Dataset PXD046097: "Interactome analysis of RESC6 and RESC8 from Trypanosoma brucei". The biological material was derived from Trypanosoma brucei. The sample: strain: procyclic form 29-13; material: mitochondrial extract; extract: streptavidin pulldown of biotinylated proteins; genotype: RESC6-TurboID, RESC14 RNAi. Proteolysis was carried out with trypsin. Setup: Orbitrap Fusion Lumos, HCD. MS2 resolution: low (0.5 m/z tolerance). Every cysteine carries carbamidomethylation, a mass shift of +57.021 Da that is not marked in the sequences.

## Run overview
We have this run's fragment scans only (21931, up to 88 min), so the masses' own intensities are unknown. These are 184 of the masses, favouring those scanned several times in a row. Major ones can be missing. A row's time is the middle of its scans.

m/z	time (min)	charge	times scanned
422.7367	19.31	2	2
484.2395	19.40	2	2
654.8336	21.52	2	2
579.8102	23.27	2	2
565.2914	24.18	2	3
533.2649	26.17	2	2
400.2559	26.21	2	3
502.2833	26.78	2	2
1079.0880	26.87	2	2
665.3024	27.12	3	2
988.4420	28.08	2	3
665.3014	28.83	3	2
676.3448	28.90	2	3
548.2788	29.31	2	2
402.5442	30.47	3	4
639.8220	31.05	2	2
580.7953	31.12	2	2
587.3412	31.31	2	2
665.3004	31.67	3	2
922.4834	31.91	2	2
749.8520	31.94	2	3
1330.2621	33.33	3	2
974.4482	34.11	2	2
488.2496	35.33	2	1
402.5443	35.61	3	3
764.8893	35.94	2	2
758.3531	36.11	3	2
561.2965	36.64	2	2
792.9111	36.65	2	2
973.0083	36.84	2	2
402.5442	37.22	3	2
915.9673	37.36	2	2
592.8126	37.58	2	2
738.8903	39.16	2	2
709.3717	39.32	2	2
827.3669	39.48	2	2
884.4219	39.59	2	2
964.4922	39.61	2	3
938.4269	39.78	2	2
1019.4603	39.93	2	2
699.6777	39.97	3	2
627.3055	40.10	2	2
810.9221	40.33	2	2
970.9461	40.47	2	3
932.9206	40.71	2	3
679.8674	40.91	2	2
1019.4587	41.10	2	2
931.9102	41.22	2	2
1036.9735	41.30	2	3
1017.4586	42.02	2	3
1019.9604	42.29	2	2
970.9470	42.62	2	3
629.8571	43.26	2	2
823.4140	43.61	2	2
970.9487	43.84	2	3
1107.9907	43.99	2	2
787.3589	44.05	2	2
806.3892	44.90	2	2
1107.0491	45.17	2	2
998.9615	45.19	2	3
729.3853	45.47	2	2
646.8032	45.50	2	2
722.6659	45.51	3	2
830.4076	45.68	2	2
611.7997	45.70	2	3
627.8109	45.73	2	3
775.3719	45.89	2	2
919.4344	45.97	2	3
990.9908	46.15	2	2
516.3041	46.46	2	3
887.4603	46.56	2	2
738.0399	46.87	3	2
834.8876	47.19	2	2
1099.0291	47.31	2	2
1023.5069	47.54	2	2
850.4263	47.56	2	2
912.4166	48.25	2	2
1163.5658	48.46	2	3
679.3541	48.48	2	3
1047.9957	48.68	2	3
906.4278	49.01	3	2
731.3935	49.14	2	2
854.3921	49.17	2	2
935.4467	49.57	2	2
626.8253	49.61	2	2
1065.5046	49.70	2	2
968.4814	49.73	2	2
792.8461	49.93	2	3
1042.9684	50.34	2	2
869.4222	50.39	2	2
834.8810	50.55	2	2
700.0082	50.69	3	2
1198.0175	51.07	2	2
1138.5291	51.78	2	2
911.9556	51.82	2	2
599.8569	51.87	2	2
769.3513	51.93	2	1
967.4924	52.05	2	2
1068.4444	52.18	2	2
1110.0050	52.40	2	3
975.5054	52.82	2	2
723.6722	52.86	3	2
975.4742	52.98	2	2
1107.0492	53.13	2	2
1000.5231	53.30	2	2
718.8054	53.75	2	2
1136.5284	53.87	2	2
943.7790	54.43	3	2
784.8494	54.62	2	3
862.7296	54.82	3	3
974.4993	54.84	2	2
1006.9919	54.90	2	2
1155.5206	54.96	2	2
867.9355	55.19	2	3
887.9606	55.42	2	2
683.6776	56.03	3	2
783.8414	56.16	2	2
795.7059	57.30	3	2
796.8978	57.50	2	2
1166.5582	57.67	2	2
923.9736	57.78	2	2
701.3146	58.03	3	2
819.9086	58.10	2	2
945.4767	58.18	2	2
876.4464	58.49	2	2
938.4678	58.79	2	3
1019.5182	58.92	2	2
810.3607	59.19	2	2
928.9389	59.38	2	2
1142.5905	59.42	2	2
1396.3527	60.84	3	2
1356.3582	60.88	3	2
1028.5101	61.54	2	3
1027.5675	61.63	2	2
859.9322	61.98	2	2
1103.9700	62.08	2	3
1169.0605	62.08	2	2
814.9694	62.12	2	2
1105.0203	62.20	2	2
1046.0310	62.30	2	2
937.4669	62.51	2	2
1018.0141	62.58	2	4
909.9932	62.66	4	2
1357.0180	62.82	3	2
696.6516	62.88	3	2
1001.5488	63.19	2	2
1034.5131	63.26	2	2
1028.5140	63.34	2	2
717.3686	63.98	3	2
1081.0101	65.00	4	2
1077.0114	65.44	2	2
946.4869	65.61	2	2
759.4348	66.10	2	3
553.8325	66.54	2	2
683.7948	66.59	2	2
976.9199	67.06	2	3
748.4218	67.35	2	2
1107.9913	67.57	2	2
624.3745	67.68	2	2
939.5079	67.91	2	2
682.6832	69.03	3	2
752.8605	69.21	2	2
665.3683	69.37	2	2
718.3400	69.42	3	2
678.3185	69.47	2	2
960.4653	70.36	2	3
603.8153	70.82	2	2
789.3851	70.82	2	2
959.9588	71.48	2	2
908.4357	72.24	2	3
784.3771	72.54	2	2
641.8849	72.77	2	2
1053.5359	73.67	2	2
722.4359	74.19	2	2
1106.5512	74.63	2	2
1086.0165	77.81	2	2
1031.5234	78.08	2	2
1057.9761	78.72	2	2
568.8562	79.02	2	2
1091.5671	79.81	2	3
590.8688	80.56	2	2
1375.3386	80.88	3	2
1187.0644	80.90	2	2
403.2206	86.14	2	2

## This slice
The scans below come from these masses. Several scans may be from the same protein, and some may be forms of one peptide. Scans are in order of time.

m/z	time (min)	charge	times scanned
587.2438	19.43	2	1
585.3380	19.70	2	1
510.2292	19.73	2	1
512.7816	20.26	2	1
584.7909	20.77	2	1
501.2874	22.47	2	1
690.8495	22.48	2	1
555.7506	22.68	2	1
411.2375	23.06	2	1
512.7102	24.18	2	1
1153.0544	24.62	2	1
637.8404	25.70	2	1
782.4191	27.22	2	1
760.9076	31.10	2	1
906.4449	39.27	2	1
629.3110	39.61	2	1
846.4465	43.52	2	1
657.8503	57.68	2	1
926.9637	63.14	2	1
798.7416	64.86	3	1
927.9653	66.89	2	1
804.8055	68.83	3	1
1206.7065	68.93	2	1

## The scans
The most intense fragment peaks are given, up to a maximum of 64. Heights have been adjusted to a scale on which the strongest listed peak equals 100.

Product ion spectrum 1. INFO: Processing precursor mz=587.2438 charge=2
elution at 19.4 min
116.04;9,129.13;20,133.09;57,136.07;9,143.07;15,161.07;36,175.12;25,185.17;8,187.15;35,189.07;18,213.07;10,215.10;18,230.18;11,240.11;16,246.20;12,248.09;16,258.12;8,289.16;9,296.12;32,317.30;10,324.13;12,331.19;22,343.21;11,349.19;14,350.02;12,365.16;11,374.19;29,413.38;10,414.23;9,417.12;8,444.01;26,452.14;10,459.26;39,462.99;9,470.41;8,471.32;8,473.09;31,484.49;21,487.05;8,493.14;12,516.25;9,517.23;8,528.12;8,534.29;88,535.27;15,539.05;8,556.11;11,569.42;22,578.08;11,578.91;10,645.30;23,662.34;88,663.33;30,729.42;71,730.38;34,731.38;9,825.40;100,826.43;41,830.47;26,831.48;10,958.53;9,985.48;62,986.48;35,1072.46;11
Best candidate: TSCYQCGAAR
Probability: 99%
Source protein: RanBP2-type domain-containing protein (Tb10.70.1110, Q38B21)
Assignments: 175.12 -> y1 | 246.20 -> y2 | 317.30 -> y3 | 374.19 -> y4 | 534.29 -> y5 | 662.34 -> y6 | 825.40 -> y7 | 413.38 -> y7²⁺ | 985.48 -> y8 | 1072.46 -> y9 | 189.07 -> b2 | 349.19 -> b3 | 645.30 -> y6-NH3 | 331.19 -> b3-H2O | 161.07 -> a2 | 136.07 -> immonium Y | 535.27 -> y5 iso1 | 663.33 -> y6 iso1 | 826.43 -> y7 iso1 | 986.48 -> y8 iso1

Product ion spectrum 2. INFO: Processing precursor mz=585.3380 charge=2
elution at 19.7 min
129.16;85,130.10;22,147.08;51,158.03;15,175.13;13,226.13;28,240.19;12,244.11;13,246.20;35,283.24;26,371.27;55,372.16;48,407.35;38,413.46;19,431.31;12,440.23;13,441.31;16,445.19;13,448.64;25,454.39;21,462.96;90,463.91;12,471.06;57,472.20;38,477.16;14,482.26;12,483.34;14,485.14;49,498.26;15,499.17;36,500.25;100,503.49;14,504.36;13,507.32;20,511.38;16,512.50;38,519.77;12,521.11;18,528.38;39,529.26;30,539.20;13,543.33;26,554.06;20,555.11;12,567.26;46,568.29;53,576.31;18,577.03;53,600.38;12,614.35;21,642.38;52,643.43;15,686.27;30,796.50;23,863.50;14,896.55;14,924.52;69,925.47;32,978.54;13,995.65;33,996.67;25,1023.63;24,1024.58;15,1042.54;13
Best candidate: KREEVPGQVK
Probability: 99%
Source protein: MSP domain-containing protein (Tb11.01.4810, Q382L3)
Assignments: 147.08 -> y1 | 246.20 -> y2 | 431.31 -> y4 | 528.38 -> y5 | 543.33 -> b4 | 642.38 -> b5 | 796.50 -> b7 | 924.52 -> b8 | 462.96 -> b8²⁺ | 1023.63 -> b9 | 129.16 -> y1-H2O | 614.35 -> a5 | 896.55 -> a8 | 512.50 -> b9²⁺ or y9-H2O²⁺ | 576.31 -> parent-H2O²⁺ | 643.43 -> b5 iso1 | 925.47 -> b8 iso1

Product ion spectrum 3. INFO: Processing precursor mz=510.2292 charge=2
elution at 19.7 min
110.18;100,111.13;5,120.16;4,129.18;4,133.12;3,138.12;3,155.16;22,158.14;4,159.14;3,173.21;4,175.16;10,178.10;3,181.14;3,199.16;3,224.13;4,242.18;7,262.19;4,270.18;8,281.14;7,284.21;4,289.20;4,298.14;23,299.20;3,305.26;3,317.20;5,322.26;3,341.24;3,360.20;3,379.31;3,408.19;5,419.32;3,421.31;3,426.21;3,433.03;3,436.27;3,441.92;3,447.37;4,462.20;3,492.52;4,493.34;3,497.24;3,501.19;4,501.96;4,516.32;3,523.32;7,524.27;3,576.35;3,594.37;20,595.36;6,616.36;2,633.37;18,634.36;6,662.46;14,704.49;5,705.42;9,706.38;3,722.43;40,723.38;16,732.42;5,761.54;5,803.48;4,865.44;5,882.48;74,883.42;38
Best candidate: HCQASNFR
Probability: 99%
Source protein: RanBP2-type domain-containing protein (Tb10.70.1110, Q38B21)
Assignments: 175.16 -> y1 | 322.26 -> y2 | 436.27 -> y3 | 523.32 -> y4 | 594.37 -> y5 | 722.43 -> y6 | 882.48 -> y7 | 298.14 -> b2 | 426.21 -> b3 | 497.24 -> b4 | 158.14 -> y1-NH3 | 305.26 -> y2-NH3 | 419.32 -> y3-NH3 | 576.35 -> y5-H2O | 704.49 -> y6-H2O | 705.42 -> y6-NH3 | 865.44 -> y7-NH3 | 408.19 -> b3-H2O | 270.18 -> a2 | 120.16 -> immonium F | 524.27 -> y4 iso1 | 595.36 -> y5 iso1 | 706.38 -> y6-NH3 iso1 | 723.38 -> y6 iso1 | 883.42 -> y7 iso1

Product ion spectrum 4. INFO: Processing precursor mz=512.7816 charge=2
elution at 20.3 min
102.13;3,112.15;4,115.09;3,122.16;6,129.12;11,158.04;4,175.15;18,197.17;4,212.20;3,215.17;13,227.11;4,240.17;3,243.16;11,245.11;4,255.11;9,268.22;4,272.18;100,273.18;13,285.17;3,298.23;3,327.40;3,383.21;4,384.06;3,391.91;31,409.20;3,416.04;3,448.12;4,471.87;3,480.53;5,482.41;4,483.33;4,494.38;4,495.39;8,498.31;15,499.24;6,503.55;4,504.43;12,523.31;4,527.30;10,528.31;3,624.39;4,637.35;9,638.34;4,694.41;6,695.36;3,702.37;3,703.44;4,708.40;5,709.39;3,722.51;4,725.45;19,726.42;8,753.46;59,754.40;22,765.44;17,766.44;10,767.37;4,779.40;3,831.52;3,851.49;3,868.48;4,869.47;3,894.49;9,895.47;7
Best candidate: LEAGRPEPR
Probability: 98%
Source protein: Uncharacterized protein (30M24.175, Q586S4)
Assignments: 175.15 -> y1 | 272.18 -> y2 | 498.31 -> y4 | 391.91 -> y7²⁺ | 243.16 -> b2 | 527.30 -> b5 | 624.39 -> b6 | 753.46 -> b7 | 637.35 -> y5-NH3 | 694.41 -> y6-NH3 | 765.44 -> y7-NH3 | 894.49 -> y8-NH3 | 215.17 -> a2 | 725.45 -> a7 | 255.11 -> y2-NH3 or b5-H2O²⁺ | 499.24 -> y4 iso1 | 528.31 -> b5 iso1 | 638.34 -> y5-NH3 iso1 | 695.36 -> y6-NH3 iso1 | 754.40 -> b7 iso1 | 766.44 -> y7-NH3 iso1

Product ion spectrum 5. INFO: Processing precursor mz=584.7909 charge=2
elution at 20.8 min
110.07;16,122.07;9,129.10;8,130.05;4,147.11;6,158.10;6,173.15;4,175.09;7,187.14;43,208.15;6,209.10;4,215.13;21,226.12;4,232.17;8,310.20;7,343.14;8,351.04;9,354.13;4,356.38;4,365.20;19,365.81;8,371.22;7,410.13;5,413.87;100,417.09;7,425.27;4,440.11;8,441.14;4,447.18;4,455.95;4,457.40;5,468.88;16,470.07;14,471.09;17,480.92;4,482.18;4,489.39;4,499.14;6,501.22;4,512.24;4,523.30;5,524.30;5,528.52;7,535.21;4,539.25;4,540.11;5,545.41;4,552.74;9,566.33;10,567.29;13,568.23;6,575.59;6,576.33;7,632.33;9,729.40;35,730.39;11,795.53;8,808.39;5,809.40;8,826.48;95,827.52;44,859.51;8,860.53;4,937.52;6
Best candidate: DVQPPSQNAGR
Probability: 99%
Source protein: RanBP2-type domain-containing protein (Tb10.70.1110, Q38B21)
Assignments: 175.09 -> y1 | 232.17 -> y2 | 545.41 -> y5 | 632.33 -> y6 | 729.40 -> y7 | 365.20 -> y7²⁺ | 826.48 -> y8 | 413.87 -> y8²⁺ | 215.13 -> b2 | 343.14 -> b3 | 440.11 -> b4 | 158.10 -> y1-NH3 | 808.39 -> y8-H2O | 809.40 -> y8-NH3 | 468.88 -> y9-H2O²⁺ | 187.14 -> a2 | 730.39 -> y7 iso1 | 827.52 -> y8 iso1

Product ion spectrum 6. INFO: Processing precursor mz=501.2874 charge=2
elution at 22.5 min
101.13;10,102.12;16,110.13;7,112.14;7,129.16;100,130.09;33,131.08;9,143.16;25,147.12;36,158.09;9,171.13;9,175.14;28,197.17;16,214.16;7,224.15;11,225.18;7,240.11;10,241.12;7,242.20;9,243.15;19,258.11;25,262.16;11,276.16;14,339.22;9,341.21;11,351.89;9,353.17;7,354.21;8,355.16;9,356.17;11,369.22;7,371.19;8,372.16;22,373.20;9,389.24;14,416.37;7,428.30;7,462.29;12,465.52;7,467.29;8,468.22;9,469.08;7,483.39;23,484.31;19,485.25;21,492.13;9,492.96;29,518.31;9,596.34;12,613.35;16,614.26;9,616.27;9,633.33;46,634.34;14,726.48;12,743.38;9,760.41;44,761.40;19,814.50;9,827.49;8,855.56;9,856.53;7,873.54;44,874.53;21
Best candidate: KLNQELEK
Probability: 99%
Source protein: Uncharacterized protein (30M24.175, Q586S4)
Assignments: 147.12 -> y1 | 276.16 -> y2 | 389.24 -> y3 | 518.31 -> y4 | 760.41 -> y6 | 873.54 -> y7 | 242.20 -> b2 | 356.17 -> b3 | 613.35 -> b5 | 726.48 -> b6 | 855.56 -> b7 | 129.16 -> y1-H2O | 258.11 -> y2-H2O | 371.19 -> y3-H2O | 743.38 -> y6-NH3 | 224.15 -> b2-H2O | 339.22 -> b3-NH3 | 467.29 -> b4-NH3 | 596.34 -> b5-NH3 | 101.13 -> a1 | 214.16 -> a2 | 827.49 -> a7 | 761.40 -> y6 iso1 | 874.53 -> y7 iso1

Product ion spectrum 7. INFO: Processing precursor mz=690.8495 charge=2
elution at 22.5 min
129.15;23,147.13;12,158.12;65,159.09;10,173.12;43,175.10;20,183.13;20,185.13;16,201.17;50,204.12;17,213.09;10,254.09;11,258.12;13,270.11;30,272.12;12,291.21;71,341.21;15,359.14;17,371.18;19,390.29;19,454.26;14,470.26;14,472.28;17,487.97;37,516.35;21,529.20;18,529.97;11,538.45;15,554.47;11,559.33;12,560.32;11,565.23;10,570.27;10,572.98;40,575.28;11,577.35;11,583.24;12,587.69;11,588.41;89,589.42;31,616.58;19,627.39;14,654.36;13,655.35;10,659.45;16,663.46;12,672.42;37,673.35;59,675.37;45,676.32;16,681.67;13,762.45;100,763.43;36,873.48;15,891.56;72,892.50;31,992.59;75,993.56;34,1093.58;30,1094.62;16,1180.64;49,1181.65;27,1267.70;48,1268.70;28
Best candidate: ISSTTESSPTVSGK
Probability: 99%
Source protein: Uncharacterized protein (30M24.175, Q586S4)
Assignments: 147.13 -> y1 | 204.12 -> y2 | 291.21 -> y3 | 390.29 -> y4 | 588.41 -> y6 | 675.37 -> y7 | 762.45 -> y8 | 891.56 -> y9 | 992.59 -> y10 | 1093.58 -> y11 | 1180.64 -> y12 | 1267.70 -> y13 | 201.17 -> b2 | 129.15 -> y1-H2O | 183.13 -> b2-H2O | 270.11 -> b3-H2O | 371.18 -> b4-H2O | 472.28 -> b5-H2O | 173.12 -> a2 | 589.42 -> y6 iso1 | 676.32 -> y7 iso1 | 763.43 -> y8 iso1 | 892.50 -> y9 iso1 | 993.56 -> y10 iso1 | 1094.62 -> y11 iso1 | 1181.65 -> y12 iso1 | 1268.70 -> y13 iso1

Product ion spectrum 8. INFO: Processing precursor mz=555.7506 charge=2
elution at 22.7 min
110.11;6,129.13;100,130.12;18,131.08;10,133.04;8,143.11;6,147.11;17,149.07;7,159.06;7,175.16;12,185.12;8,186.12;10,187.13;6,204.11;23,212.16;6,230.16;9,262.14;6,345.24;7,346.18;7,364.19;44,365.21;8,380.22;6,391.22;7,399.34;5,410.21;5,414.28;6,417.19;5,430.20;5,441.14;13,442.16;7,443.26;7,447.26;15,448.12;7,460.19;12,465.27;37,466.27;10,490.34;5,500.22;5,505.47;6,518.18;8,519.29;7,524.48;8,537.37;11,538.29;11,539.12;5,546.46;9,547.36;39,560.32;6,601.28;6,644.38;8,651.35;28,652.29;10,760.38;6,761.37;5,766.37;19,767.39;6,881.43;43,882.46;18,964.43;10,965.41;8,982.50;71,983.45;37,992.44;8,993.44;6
Best candidate: KTDDWTCGK
Probability: 99%
Source protein: RanBP2-type domain-containing protein (Tb10.70.1110, Q38B21)
Assignments: 147.11 -> y1 | 204.11 -> y2 | 364.19 -> y3 | 465.27 -> y4 | 651.35 -> y5 | 766.37 -> y6 | 881.43 -> y7 | 441.14 -> y7²⁺ | 982.50 -> y8 | 230.16 -> b2 | 345.24 -> b3 | 460.19 -> b4 | 964.43 -> b8 | 129.13 -> y1-H2O | 186.12 -> y2-H2O | 447.26 -> y4-H2O | 212.16 -> b2-H2O | 159.06 -> immonium W | 365.21 -> y3 iso1 | 466.27 -> y4 iso1 | 652.29 -> y5 iso1 | 767.39 -> y6 iso1 | 882.46 -> y7 iso1 | 983.45 -> y8 iso1

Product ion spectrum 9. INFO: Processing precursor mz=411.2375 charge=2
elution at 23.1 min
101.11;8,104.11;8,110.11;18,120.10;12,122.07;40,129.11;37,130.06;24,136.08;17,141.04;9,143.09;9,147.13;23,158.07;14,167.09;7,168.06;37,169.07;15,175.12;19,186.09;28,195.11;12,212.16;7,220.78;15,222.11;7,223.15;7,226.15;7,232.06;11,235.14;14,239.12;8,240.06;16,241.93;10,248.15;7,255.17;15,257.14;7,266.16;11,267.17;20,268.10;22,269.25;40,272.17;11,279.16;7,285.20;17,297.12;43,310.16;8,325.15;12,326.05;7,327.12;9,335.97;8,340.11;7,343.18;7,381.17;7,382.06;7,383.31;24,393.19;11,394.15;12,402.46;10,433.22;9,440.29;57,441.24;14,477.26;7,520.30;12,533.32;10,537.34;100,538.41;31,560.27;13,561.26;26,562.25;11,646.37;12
Best candidate: QGVPPAPR
Probability: 99%
Source protein: RanBP2-type domain-containing protein (Tb10.70.1110, Q38B21)
Assignments: 175.12 -> y1 | 272.17 -> y2 | 343.18 -> y3 | 440.29 -> y4 | 220.78 -> y4²⁺ | 537.34 -> y5 | 269.25 -> y5²⁺ | 186.09 -> b2 | 285.20 -> b3 | 255.17 -> y2-NH3 | 520.30 -> y5-NH3 | 168.06 -> b2-H2O | 267.17 -> b3-H2O | 268.10 -> b3-NH3 | 533.32 -> b6-NH3 | 101.11 -> a1 | 257.14 -> a3 | 158.07 -> a2 or y1-NH3 | 402.46 -> parent-H2O²⁺ | 441.24 -> y4 iso1 | 538.41 -> y5 iso1

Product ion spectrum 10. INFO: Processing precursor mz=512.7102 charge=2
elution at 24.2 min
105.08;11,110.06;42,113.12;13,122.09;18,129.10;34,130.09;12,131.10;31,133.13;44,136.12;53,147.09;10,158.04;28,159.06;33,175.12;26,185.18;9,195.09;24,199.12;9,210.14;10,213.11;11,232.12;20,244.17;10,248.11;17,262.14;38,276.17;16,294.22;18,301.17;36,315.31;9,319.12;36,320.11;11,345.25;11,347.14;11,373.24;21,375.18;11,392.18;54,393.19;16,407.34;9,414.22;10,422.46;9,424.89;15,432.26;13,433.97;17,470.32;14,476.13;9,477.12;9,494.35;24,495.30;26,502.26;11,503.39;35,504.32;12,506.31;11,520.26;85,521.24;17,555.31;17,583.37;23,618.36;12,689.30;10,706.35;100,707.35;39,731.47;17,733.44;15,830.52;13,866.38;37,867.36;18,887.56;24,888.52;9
Best candidate: ASCWQCGR
Probability: 99%
Source protein: RanBP2-type domain-containing protein (Tb10.70.1110, Q38B21)
Assignments: 175.12 -> y1 | 232.12 -> y2 | 392.18 -> y3 | 520.26 -> y4 | 706.35 -> y5 | 866.38 -> y6 | 319.12 -> b3 | 375.18 -> y3-NH3 | 689.30 -> y5-NH3 | 301.17 -> b3-H2O | 131.10 -> a2 | 503.39 -> parent-H2O²⁺ | 393.19 -> y3 iso1 | 521.24 -> y4 iso1 | 707.35 -> y5 iso1 | 867.36 -> y6 iso1

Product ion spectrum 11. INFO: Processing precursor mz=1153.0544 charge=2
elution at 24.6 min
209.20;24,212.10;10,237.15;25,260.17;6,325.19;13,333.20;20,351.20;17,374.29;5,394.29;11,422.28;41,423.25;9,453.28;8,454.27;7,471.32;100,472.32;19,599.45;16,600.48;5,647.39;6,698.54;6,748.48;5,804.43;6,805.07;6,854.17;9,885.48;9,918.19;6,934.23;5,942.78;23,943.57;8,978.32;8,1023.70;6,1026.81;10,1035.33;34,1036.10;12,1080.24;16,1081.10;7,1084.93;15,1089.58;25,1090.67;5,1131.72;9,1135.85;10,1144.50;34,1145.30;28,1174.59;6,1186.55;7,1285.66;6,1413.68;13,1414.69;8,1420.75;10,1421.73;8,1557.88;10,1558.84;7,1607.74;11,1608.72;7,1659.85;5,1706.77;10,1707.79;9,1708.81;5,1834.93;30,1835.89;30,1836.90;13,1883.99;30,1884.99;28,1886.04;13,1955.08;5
Best candidate: HVNAPGATHCESCGEVKPNLK
Probability: 90%
Source protein: RanBP2-type domain-containing protein (Tb10.70.1110, Q38B21)
Assignments: 260.17 -> y2 | 374.29 -> y3 | 471.32 -> y4 | 599.45 -> y5 | 698.54 -> y6 | 1131.72 -> y10 | 1420.75 -> y12 | 1557.88 -> y13 | 1883.99 -> y17 | 942.78 -> y17²⁺ | 1955.08 -> y18 | 978.32 -> y18²⁺ | 1035.33 -> y19²⁺ | 1084.93 -> y20²⁺ | 237.15 -> b2 | 351.20 -> b3 | 422.28 -> b4 | 647.39 -> b7 | 748.48 -> b8 | 885.48 -> b9 | 1174.59 -> b11 | 1607.74 -> b15 | 804.43 -> b15²⁺ | 1706.77 -> b16 | 854.17 -> b16²⁺ | 1834.93 -> b17 | 918.19 -> b17²⁺ | 1023.70 -> b19²⁺ | 1080.24 -> b20²⁺ | 453.28 -> y4-H2O | 333.20 -> b3-H2O | 209.20 -> a2 | 394.29 -> a4 | 1144.50 -> parent-H2O²⁺ | 423.25 -> b4 iso1 | 472.32 -> y4 iso1 | 600.48 -> y5 iso1 | 1558.84 -> y13 iso1 | 1608.72 -> b15 iso1 | 1707.79 -> b16 iso1 | 1835.89 -> b17 iso1 | 1884.99 -> y17 iso1

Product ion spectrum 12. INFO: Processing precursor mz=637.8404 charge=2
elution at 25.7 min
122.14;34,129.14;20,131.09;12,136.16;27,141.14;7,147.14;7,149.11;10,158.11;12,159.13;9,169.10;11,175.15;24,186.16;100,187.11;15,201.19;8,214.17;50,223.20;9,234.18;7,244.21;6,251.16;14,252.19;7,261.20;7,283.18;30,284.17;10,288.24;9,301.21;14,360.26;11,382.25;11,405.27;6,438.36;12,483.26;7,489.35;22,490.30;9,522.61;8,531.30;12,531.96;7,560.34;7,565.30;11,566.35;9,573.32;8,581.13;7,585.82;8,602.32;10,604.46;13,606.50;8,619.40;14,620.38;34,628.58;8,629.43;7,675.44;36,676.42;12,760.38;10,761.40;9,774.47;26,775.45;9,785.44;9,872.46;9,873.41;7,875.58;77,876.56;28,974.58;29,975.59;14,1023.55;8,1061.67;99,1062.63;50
Best candidate: NVSVTVADEGKR
Probability: 99%
Source protein: Uncharacterized protein (30M24.175, Q586S4)
Assignments: 175.15 -> y1 | 360.26 -> y3 | 489.35 -> y4 | 604.46 -> y5 | 675.44 -> y6 | 774.47 -> y7 | 875.58 -> y8 | 438.36 -> y8²⁺ | 974.58 -> y9 | 1061.67 -> y10 | 531.30 -> y10²⁺ | 581.13 -> y11²⁺ | 214.17 -> b2 | 301.21 -> b3 | 158.11 -> y1-NH3 | 283.18 -> b3-H2O | 382.25 -> b4-H2O | 483.26 -> b5-H2O | 186.16 -> a2 | 490.30 -> y4 iso1 | 676.42 -> y6 iso1 | 775.45 -> y7 iso1 | 876.56 -> y8 iso1 | 975.59 -> y9 iso1 | 1062.63 -> y10 iso1

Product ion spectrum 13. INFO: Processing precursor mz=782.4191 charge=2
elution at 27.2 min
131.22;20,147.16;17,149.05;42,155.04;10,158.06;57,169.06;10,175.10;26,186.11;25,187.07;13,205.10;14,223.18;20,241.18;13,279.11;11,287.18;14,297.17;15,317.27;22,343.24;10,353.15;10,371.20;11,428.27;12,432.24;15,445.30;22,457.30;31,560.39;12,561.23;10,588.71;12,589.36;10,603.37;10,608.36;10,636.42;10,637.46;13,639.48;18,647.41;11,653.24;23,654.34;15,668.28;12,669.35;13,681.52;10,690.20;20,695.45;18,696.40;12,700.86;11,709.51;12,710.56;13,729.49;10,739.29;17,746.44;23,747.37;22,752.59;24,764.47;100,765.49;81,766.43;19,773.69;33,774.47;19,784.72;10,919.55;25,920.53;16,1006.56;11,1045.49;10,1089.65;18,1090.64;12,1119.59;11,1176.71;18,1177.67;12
Best candidate: ANTTSGIHSHIQGLK
Probability: 99%
Source protein: Transmembrane protein (Tb08.10J17.30, Q581D5)
Assignments: 147.16 -> y1 | 317.27 -> y3 | 445.30 -> y4 | 695.45 -> y6 | 919.55 -> y8 | 1089.65 -> y10 | 1176.71 -> y11 | 639.48 -> y12²⁺ | 186.11 -> b2 | 287.18 -> b3 | 1006.56 -> b10 | 1119.59 -> b11 | 428.27 -> y4-NH3 | 169.06 -> b2-NH3 | 371.20 -> b4-NH3 | 457.30 -> b5-H2O | 158.06 -> a2 | 764.47 -> b8-H2O or y7-H2O | 773.69 -> parent-H2O²⁺ | 920.53 -> y8 iso1 | 1090.64 -> y10 iso1 | 1177.67 -> y11 iso1

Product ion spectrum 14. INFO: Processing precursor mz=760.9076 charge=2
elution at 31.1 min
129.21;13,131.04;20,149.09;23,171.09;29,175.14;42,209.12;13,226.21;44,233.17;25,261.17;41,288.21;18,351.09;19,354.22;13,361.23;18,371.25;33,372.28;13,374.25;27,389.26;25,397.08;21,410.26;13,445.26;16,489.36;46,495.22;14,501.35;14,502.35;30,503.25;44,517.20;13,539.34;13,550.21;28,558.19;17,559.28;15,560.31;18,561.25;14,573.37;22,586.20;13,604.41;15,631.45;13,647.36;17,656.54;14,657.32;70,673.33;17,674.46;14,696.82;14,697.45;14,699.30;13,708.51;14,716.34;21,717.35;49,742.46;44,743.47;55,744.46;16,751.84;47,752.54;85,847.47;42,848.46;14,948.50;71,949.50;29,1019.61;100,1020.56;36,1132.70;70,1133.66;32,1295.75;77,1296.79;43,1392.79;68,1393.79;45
Best candidate: KPYLATSGVDQSVR
Probability: 99%
Source protein: Uncharacterized protein (30M24.175, Q586S4)
Assignments: 175.14 -> y1 | 489.36 -> y4 | 604.41 -> y5 | 847.47 -> y8 | 948.50 -> y9 | 1019.61 -> y10 | 1132.70 -> y11 | 1295.75 -> y12 | 1392.79 -> y13 | 696.82 -> y13²⁺ | 226.21 -> b2 | 389.26 -> b3 | 502.35 -> b4 | 573.37 -> b5 | 674.46 -> b6 | 501.35 -> y10-H2O²⁺ | 209.12 -> b2-NH3 | 371.25 -> b3-H2O | 656.54 -> b6-H2O | 361.23 -> y3 or a3 | 743.47 -> b7-H2O or y7-NH3 | 751.84 -> parent-H2O²⁺ | 848.46 -> y8 iso1 | 949.50 -> y9 iso1 | 1020.56 -> y10 iso1 | 1133.66 -> y11 iso1 | 1296.79 -> y12 iso1 | 1393.79 -> y13 iso1

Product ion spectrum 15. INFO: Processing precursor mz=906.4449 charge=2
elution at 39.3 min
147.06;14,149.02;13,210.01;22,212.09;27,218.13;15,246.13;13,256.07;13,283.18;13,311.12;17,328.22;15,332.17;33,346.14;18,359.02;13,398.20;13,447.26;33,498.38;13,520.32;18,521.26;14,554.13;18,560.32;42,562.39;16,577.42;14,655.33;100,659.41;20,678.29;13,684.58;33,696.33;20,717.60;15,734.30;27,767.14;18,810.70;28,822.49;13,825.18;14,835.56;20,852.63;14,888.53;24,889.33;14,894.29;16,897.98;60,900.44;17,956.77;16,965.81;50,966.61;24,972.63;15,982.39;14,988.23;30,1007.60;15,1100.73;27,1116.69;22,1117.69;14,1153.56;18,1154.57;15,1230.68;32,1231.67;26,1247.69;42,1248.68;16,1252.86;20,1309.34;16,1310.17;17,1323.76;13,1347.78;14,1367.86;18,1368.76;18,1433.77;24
Best candidate: ETDVHNSELQVLDNAK
Probability: 99%
Source protein: Uncharacterized protein (30M24.175, Q586S4)
Assignments: 147.06 -> y1 | 218.13 -> y2 | 332.17 -> y3 | 447.26 -> y4 | 560.32 -> y5 | 659.41 -> y6 | 900.44 -> y8 | 1116.69 -> y10 | 1230.68 -> y11 | 1367.86 -> y12 | 684.58 -> y12²⁺ | 346.14 -> b3 | 696.33 -> b6 | 1153.56 -> b10 | 577.42 -> b10²⁺ | 328.22 -> b3-H2O | 678.29 -> b6-H2O | 1347.78 -> b12-H2O | 1117.69 -> y10 iso1 | 1154.57 -> b10 iso1 | 1231.67 -> y11 iso1 | 1368.76 -> y12 iso1

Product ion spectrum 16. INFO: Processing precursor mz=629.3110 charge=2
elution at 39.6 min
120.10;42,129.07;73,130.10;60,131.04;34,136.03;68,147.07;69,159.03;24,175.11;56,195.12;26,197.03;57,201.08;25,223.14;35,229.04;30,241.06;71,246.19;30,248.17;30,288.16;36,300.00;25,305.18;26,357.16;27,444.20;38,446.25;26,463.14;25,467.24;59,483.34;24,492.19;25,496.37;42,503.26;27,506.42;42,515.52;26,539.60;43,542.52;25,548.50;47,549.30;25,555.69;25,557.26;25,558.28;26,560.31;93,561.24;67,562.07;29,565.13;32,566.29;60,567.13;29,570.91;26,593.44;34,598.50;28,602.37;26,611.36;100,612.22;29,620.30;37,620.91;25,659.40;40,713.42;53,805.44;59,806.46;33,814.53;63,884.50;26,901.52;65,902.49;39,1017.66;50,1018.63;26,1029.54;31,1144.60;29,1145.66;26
Best candidate: LDQSTFVYER
Probability: 99%
Source protein: Uncharacterized protein (30M24.175, Q586S4)
Assignments: 175.11 -> y1 | 467.24 -> y3 | 566.29 -> y4 | 713.42 -> y5 | 814.53 -> y6 | 901.52 -> y7 | 1029.54 -> y8 | 515.52 -> y8²⁺ | 1144.60 -> y9 | 229.04 -> b2 | 357.16 -> b3 | 444.20 -> b4 | 884.50 -> y7-NH3 | 201.08 -> a2 | 620.30 -> parent-H2O²⁺ | 120.10 -> immonium F | 136.03 -> immonium Y | 567.13 -> y4 iso1 | 902.49 -> y7 iso1 | 1145.66 -> y9 iso1

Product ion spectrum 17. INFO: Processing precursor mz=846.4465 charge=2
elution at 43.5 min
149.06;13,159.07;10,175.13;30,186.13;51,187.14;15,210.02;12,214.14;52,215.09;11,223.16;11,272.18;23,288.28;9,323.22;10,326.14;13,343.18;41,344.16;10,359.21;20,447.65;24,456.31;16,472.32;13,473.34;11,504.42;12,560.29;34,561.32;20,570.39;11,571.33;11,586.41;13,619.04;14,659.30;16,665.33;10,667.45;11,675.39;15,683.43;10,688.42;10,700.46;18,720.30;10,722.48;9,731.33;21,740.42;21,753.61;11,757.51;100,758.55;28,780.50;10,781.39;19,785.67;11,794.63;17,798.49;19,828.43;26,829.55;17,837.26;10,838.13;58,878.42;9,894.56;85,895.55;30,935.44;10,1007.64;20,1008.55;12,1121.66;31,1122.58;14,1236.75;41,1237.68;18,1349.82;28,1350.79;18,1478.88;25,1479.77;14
Best candidate: NVELDNLHGNNIALR
Probability: 99%
Source protein: Uncharacterized protein (30M24.175, Q586S4)
Assignments: 175.13 -> y1 | 288.28 -> y2 | 359.21 -> y3 | 472.32 -> y4 | 586.41 -> y5 | 700.46 -> y6 | 757.51 -> y7 | 894.56 -> y8 | 1007.64 -> y9 | 504.42 -> y9²⁺ | 1121.66 -> y10 | 1236.75 -> y11 | 619.04 -> y11²⁺ | 1349.82 -> y12 | 675.39 -> y12²⁺ | 1478.88 -> y13 | 214.14 -> b2 | 343.18 -> b3 | 456.31 -> b4 | 571.33 -> b5 | 798.49 -> b7 | 935.44 -> b8 | 683.43 -> y6-NH3 | 326.14 -> b3-NH3 | 781.39 -> b7-NH3 | 186.13 -> a2 | 667.45 -> b6-H2O or b12²⁺ | 780.50 -> b7-H2O or y14-H2O²⁺ | 758.55 -> y7 iso1 | 895.55 -> y8 iso1 | 1008.55 -> y9 iso1 | 1122.58 -> y10 iso1 | 1237.68 -> y11 iso1 | 1350.79 -> y12 iso1 | 1479.77 -> y13 iso1

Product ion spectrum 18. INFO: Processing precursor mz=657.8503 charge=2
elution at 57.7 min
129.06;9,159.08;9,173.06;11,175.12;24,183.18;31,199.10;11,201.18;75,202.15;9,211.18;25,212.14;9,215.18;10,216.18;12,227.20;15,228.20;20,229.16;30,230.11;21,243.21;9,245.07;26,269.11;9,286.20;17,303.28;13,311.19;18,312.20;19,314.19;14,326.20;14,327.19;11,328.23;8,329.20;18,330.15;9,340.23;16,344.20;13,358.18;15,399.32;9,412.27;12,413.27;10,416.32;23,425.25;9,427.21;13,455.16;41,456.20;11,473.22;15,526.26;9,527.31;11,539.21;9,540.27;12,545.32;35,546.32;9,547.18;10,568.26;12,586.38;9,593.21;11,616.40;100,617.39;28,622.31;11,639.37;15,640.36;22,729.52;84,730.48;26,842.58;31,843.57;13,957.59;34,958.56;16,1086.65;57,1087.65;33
Best candidate: EVEDLLAEIQR
Probability: 99%
Source protein: Uncharacterized protein (30M24.175, Q586S4)
Assignments: 175.12 -> y1 | 303.28 -> y2 | 416.32 -> y3 | 545.32 -> y4 | 616.40 -> y5 | 729.52 -> y6 | 842.58 -> y7 | 957.59 -> y8 | 1086.65 -> y9 | 229.16 -> b2 | 358.18 -> b3 | 473.22 -> b4 | 586.38 -> b5 | 286.20 -> y2-NH3 | 399.32 -> y3-NH3 | 527.31 -> y4-H2O | 211.18 -> b2-H2O | 340.23 -> b3-H2O | 455.16 -> b4-H2O | 568.26 -> b5-H2O | 201.18 -> a2 | 456.20 -> b4-H2O iso1 | 546.32 -> y4 iso1 | 617.39 -> y5 iso1 | 730.48 -> y6 iso1 | 843.57 -> y7 iso1 | 958.56 -> y8 iso1 | 1087.65 -> y9 iso1

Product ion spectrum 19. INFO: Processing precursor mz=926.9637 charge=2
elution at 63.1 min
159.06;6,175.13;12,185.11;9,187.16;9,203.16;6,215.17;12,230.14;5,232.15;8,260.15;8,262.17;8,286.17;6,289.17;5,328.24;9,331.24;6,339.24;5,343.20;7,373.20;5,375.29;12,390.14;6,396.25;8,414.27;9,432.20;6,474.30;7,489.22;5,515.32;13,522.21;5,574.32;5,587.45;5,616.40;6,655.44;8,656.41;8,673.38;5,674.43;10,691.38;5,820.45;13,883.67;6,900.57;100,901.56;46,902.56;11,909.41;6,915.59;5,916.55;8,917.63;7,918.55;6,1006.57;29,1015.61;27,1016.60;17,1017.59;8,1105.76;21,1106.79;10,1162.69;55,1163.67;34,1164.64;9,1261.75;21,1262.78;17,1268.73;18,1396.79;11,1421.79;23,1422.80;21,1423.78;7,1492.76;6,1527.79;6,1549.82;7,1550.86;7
Best candidate: TTTGACVFDPESLVLSR
Probability: 99%
Source protein: Dynein intermediate chain, putative (Tb11.02.2640, Q385R8)
Assignments: 262.17 -> y2 | 375.29 -> y3 | 474.30 -> y4 | 587.45 -> y5 | 674.43 -> y6 | 900.57 -> y8 | 1015.61 -> y9 | 1162.69 -> y10 | 1261.75 -> y11 | 1421.79 -> y12 | 1492.76 -> y13 | 1549.82 -> y14 | 203.16 -> b2 | 432.20 -> b5 | 691.38 -> b7 | 656.41 -> y6-H2O | 883.67 -> y8-NH3 | 185.11 -> b2-H2O | 286.17 -> b3-H2O | 343.20 -> b4-H2O | 414.27 -> b5-H2O | 574.32 -> b6-H2O | 673.38 -> b7-H2O | 820.45 -> b8-H2O | 175.13 -> y1 or a2 | 901.56 -> y8 iso1 | 1016.60 -> y9 iso1 | 1163.67 -> y10 iso1 | 1262.78 -> y11 iso1 | 1422.80 -> y12 iso1 | 1550.86 -> y14 iso1

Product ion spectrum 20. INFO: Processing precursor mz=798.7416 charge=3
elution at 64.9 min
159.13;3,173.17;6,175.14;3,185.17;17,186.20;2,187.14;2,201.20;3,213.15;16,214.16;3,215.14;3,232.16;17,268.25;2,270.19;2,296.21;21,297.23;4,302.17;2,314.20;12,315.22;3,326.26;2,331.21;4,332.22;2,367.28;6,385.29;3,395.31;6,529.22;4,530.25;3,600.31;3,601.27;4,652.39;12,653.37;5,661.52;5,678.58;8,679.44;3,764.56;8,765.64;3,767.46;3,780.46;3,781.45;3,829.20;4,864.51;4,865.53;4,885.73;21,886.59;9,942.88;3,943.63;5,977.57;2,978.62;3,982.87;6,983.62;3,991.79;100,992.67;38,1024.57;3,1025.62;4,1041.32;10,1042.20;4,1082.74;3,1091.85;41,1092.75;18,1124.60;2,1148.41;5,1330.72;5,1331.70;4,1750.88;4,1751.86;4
Best candidate: VLTVPDLEGDRFTALDFSADGR
Probability: 99%
Source protein: Uncharacterized protein (30M24.175, Q586S4)
Assignments: 175.14 -> y1 | 232.16 -> y2 | 652.39 -> y6 | 767.46 -> y7 | 600.31 -> y11²⁺ | 678.58 -> y12²⁺ | 764.56 -> y14²⁺ | 829.20 -> y15²⁺ | 885.73 -> y16²⁺ | 942.88 -> y17²⁺ | 991.79 -> y18²⁺ | 1041.32 -> y19²⁺ | 1091.85 -> y20²⁺ | 1148.41 -> y21²⁺ | 213.15 -> b2 | 314.20 -> b3 | 1024.57 -> b19²⁺ | 215.14 -> y2-NH3 | 296.21 -> b3-H2O | 395.31 -> b4-H2O | 185.17 -> a2 | 385.29 -> a4 | 653.37 -> y6 iso1

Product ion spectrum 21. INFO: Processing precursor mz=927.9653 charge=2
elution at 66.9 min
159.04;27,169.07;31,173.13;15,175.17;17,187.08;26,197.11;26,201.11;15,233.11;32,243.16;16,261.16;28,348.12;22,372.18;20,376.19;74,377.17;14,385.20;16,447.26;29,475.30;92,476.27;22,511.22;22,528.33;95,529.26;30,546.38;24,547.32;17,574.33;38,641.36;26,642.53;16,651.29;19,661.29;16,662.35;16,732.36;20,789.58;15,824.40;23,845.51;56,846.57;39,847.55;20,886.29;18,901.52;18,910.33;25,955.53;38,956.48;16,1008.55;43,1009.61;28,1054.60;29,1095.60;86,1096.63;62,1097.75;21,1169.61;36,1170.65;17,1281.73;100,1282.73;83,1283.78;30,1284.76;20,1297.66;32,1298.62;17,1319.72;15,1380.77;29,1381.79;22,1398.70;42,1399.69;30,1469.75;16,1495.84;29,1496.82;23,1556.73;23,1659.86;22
Best candidate: VPYDVWSYGFIPQAGR
Probability: 99%
Source protein: 2-methoxy-6-polyprenyl-1,4-benzoquinol methylase, mitochondrial (Tb11.01.2280, Q383M8)
Assignments: 175.17 -> y1 | 528.33 -> y5 | 845.51 -> y8 | 1008.55 -> y9 | 1095.60 -> y10 | 1281.73 -> y11 | 1380.77 -> y12 | 1495.84 -> y13 | 197.11 -> b2 | 475.30 -> b4 | 574.33 -> b5 | 511.22 -> y5-NH3 | 169.07 -> a2 | 447.26 -> a4 | 546.38 -> a5 | 732.36 -> a6 | 641.36 -> y6 or y11²⁺ | 159.04 -> immonium W | 476.27 -> b4 iso1 | 529.26 -> y5 iso1 | 1009.61 -> y9 iso1 | 1096.63 -> y10 iso1 | 1282.73 -> y11 iso1 | 1381.79 -> y12 iso1 | 1496.82 -> y13 iso1

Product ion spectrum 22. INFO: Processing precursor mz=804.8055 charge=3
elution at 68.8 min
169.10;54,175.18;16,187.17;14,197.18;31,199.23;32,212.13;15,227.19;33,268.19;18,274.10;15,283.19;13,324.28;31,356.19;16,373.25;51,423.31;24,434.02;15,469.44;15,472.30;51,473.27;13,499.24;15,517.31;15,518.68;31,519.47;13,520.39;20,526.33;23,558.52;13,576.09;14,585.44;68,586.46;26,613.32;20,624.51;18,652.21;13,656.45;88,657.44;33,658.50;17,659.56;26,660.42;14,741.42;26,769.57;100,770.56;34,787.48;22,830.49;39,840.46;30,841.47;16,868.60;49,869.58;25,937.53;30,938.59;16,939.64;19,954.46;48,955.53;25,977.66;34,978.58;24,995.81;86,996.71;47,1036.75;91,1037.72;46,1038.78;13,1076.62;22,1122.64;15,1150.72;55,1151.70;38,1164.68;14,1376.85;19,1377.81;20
Best candidate: ILPVPPSTTEGAVNPAVLAIVPTR
Probability: 99%
Source protein: Uncharacterized protein (30M24.175, Q586S4)
Assignments: 175.18 -> y1 | 373.25 -> y3 | 187.17 -> y3²⁺ | 472.30 -> y4 | 585.44 -> y5 | 656.45 -> y6 | 769.57 -> y7 | 868.60 -> y8 | 939.64 -> y9 | 1036.75 -> y10 | 1150.72 -> y11 | 576.09 -> y11²⁺ | 1377.81 -> y14 | 995.81 -> y20²⁺ | 227.19 -> b2 | 324.28 -> b3 | 423.31 -> b4 | 520.39 -> b5 | 1376.85 -> b14 | 356.19 -> y3-NH3 | 787.48 -> b8-H2O | 199.23 -> a2 | 473.27 -> y4 iso1 | 586.46 -> y5 iso1 | 657.44 -> y6 iso1 | 770.56 -> y7 iso1 | 869.58 -> y8 iso1 | 1037.72 -> y10 iso1 | 1151.70 -> y11 iso1

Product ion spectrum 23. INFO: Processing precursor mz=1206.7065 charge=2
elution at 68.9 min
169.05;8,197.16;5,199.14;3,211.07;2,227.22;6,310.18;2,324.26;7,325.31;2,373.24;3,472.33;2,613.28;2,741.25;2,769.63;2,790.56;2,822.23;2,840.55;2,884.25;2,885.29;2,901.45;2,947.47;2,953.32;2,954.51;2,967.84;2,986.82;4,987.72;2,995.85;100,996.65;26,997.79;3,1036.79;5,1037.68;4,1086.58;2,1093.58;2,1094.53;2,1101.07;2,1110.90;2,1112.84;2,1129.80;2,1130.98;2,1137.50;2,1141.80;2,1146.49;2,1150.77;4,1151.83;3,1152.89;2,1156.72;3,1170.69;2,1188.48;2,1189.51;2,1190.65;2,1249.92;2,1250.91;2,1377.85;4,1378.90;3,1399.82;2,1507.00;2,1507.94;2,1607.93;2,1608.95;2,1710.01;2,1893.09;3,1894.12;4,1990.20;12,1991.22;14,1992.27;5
Same neutral mass as scan 22, in a different charge state and at about the same time. The peaks in common include scan 22's b3, y3, y4, y7, y10, y11, y14 and y20²⁺.
Best candidate: ILPVPPSTTEGAVNPAVLAIVPTR
Probability: 90%
Source protein: Uncharacterized protein (30M24.175, Q586S4)
Assignments: 373.24 -> y3 | 472.33 -> y4 | 769.63 -> y7 | 1036.79 -> y10 | 1150.77 -> y11 | 1249.92 -> y12 | 1377.85 -> y14 | 1893.09 -> y19 | 1990.20 -> y20 | 995.85 -> y20²⁺ | 227.22 -> b2 | 324.26 -> b3 | 199.14 -> a2 | 1151.83 -> y11 iso1 | 1250.91 -> y12 iso1 | 1378.90 -> y14 iso1 | 1991.22 -> y20 iso1

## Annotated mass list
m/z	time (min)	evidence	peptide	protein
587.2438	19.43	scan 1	TSCYQCGAAR	RanBP2-type domain-containing protein (Q38B21)
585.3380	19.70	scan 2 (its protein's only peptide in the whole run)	KREEVPGQVK	MSP domain-containing protein (Q382L3) (rests on one peptide)
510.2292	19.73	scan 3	HCQASNFR	RanBP2-type domain-containing protein (Q38B21)
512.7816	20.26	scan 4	LEAGRPEPR	30M24.175
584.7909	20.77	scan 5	DVQPPSQNAGR	RanBP2-type domain-containing protein (Q38B21)
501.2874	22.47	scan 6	KLNQELEK	30M24.175
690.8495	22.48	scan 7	ISSTTESSPTVSGK	30M24.175
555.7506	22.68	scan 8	KTDDWTCGK	RanBP2-type domain-containing protein (Q38B21)
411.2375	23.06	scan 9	QGVPPAPR	RanBP2-type domain-containing protein (Q38B21)
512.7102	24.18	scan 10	ASCWQCGR	RanBP2-type domain-containing protein (Q38B21)
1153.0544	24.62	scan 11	HVNAPGATHCESCGEVKPNLK	RanBP2-type domain-containing protein (Q38B21)
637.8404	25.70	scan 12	NVSVTVADEGKR	30M24.175
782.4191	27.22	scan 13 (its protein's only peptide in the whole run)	ANTTSGIHSHIQGLK	Tb08.10J17.30 (rests on one peptide)
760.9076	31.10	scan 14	KPYLATSGVDQSVR	30M24.175
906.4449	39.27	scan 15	ETDVHNSELQVLDNAK	30M24.175
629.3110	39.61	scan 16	LDQSTFVYER	30M24.175
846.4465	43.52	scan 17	NVELDNLHGNNIALR	30M24.175
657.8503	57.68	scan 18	EVEDLLAEIQR	30M24.175
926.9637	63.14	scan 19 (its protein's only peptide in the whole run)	TTTGACVFDPESLVLSR	Dynein intermediate chain, putative (Q385R8) (rests on one peptide)
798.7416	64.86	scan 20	VLTVPDLEGDRFTALDFSADGR	30M24.175
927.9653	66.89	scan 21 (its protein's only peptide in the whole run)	VPYDVWSYGFIPQAGR	2-methoxy-6-polyprenyl-1,4-benzoquinol methylase, mitochondrial (Q383M8) (rests on one peptide)
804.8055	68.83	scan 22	ILPVPPSTTEGAVNPAVLAIVPTR	30M24.175
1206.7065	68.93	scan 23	ILPVPPSTTEGAVNPAVLAIVPTR	30M24.175

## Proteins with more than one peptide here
- Scans 1, 3, 5, 8, 9, 10 and 11: 7 peptides of RanBP2-type domain-containing protein (Tb10.70.1110, Q38B21). These scans cover residues 82-102, 217-224, 358-368, 398-407, 442-449, 452-459 and 502-510 of its 546 residues.
- Scans 4, 6, 7, 12, 14, 15, 16, 17, 18, 20, 22 and 23: 11 peptides of Uncharacterized protein (30M24.175, Q586S4). These scans cover residues 101-122, 271-294, 386-399, 408-416, 483-496, 903-923, 1010-1025, 1065-1072, 1106-1120 and 1257-1268 of its 1340 residues.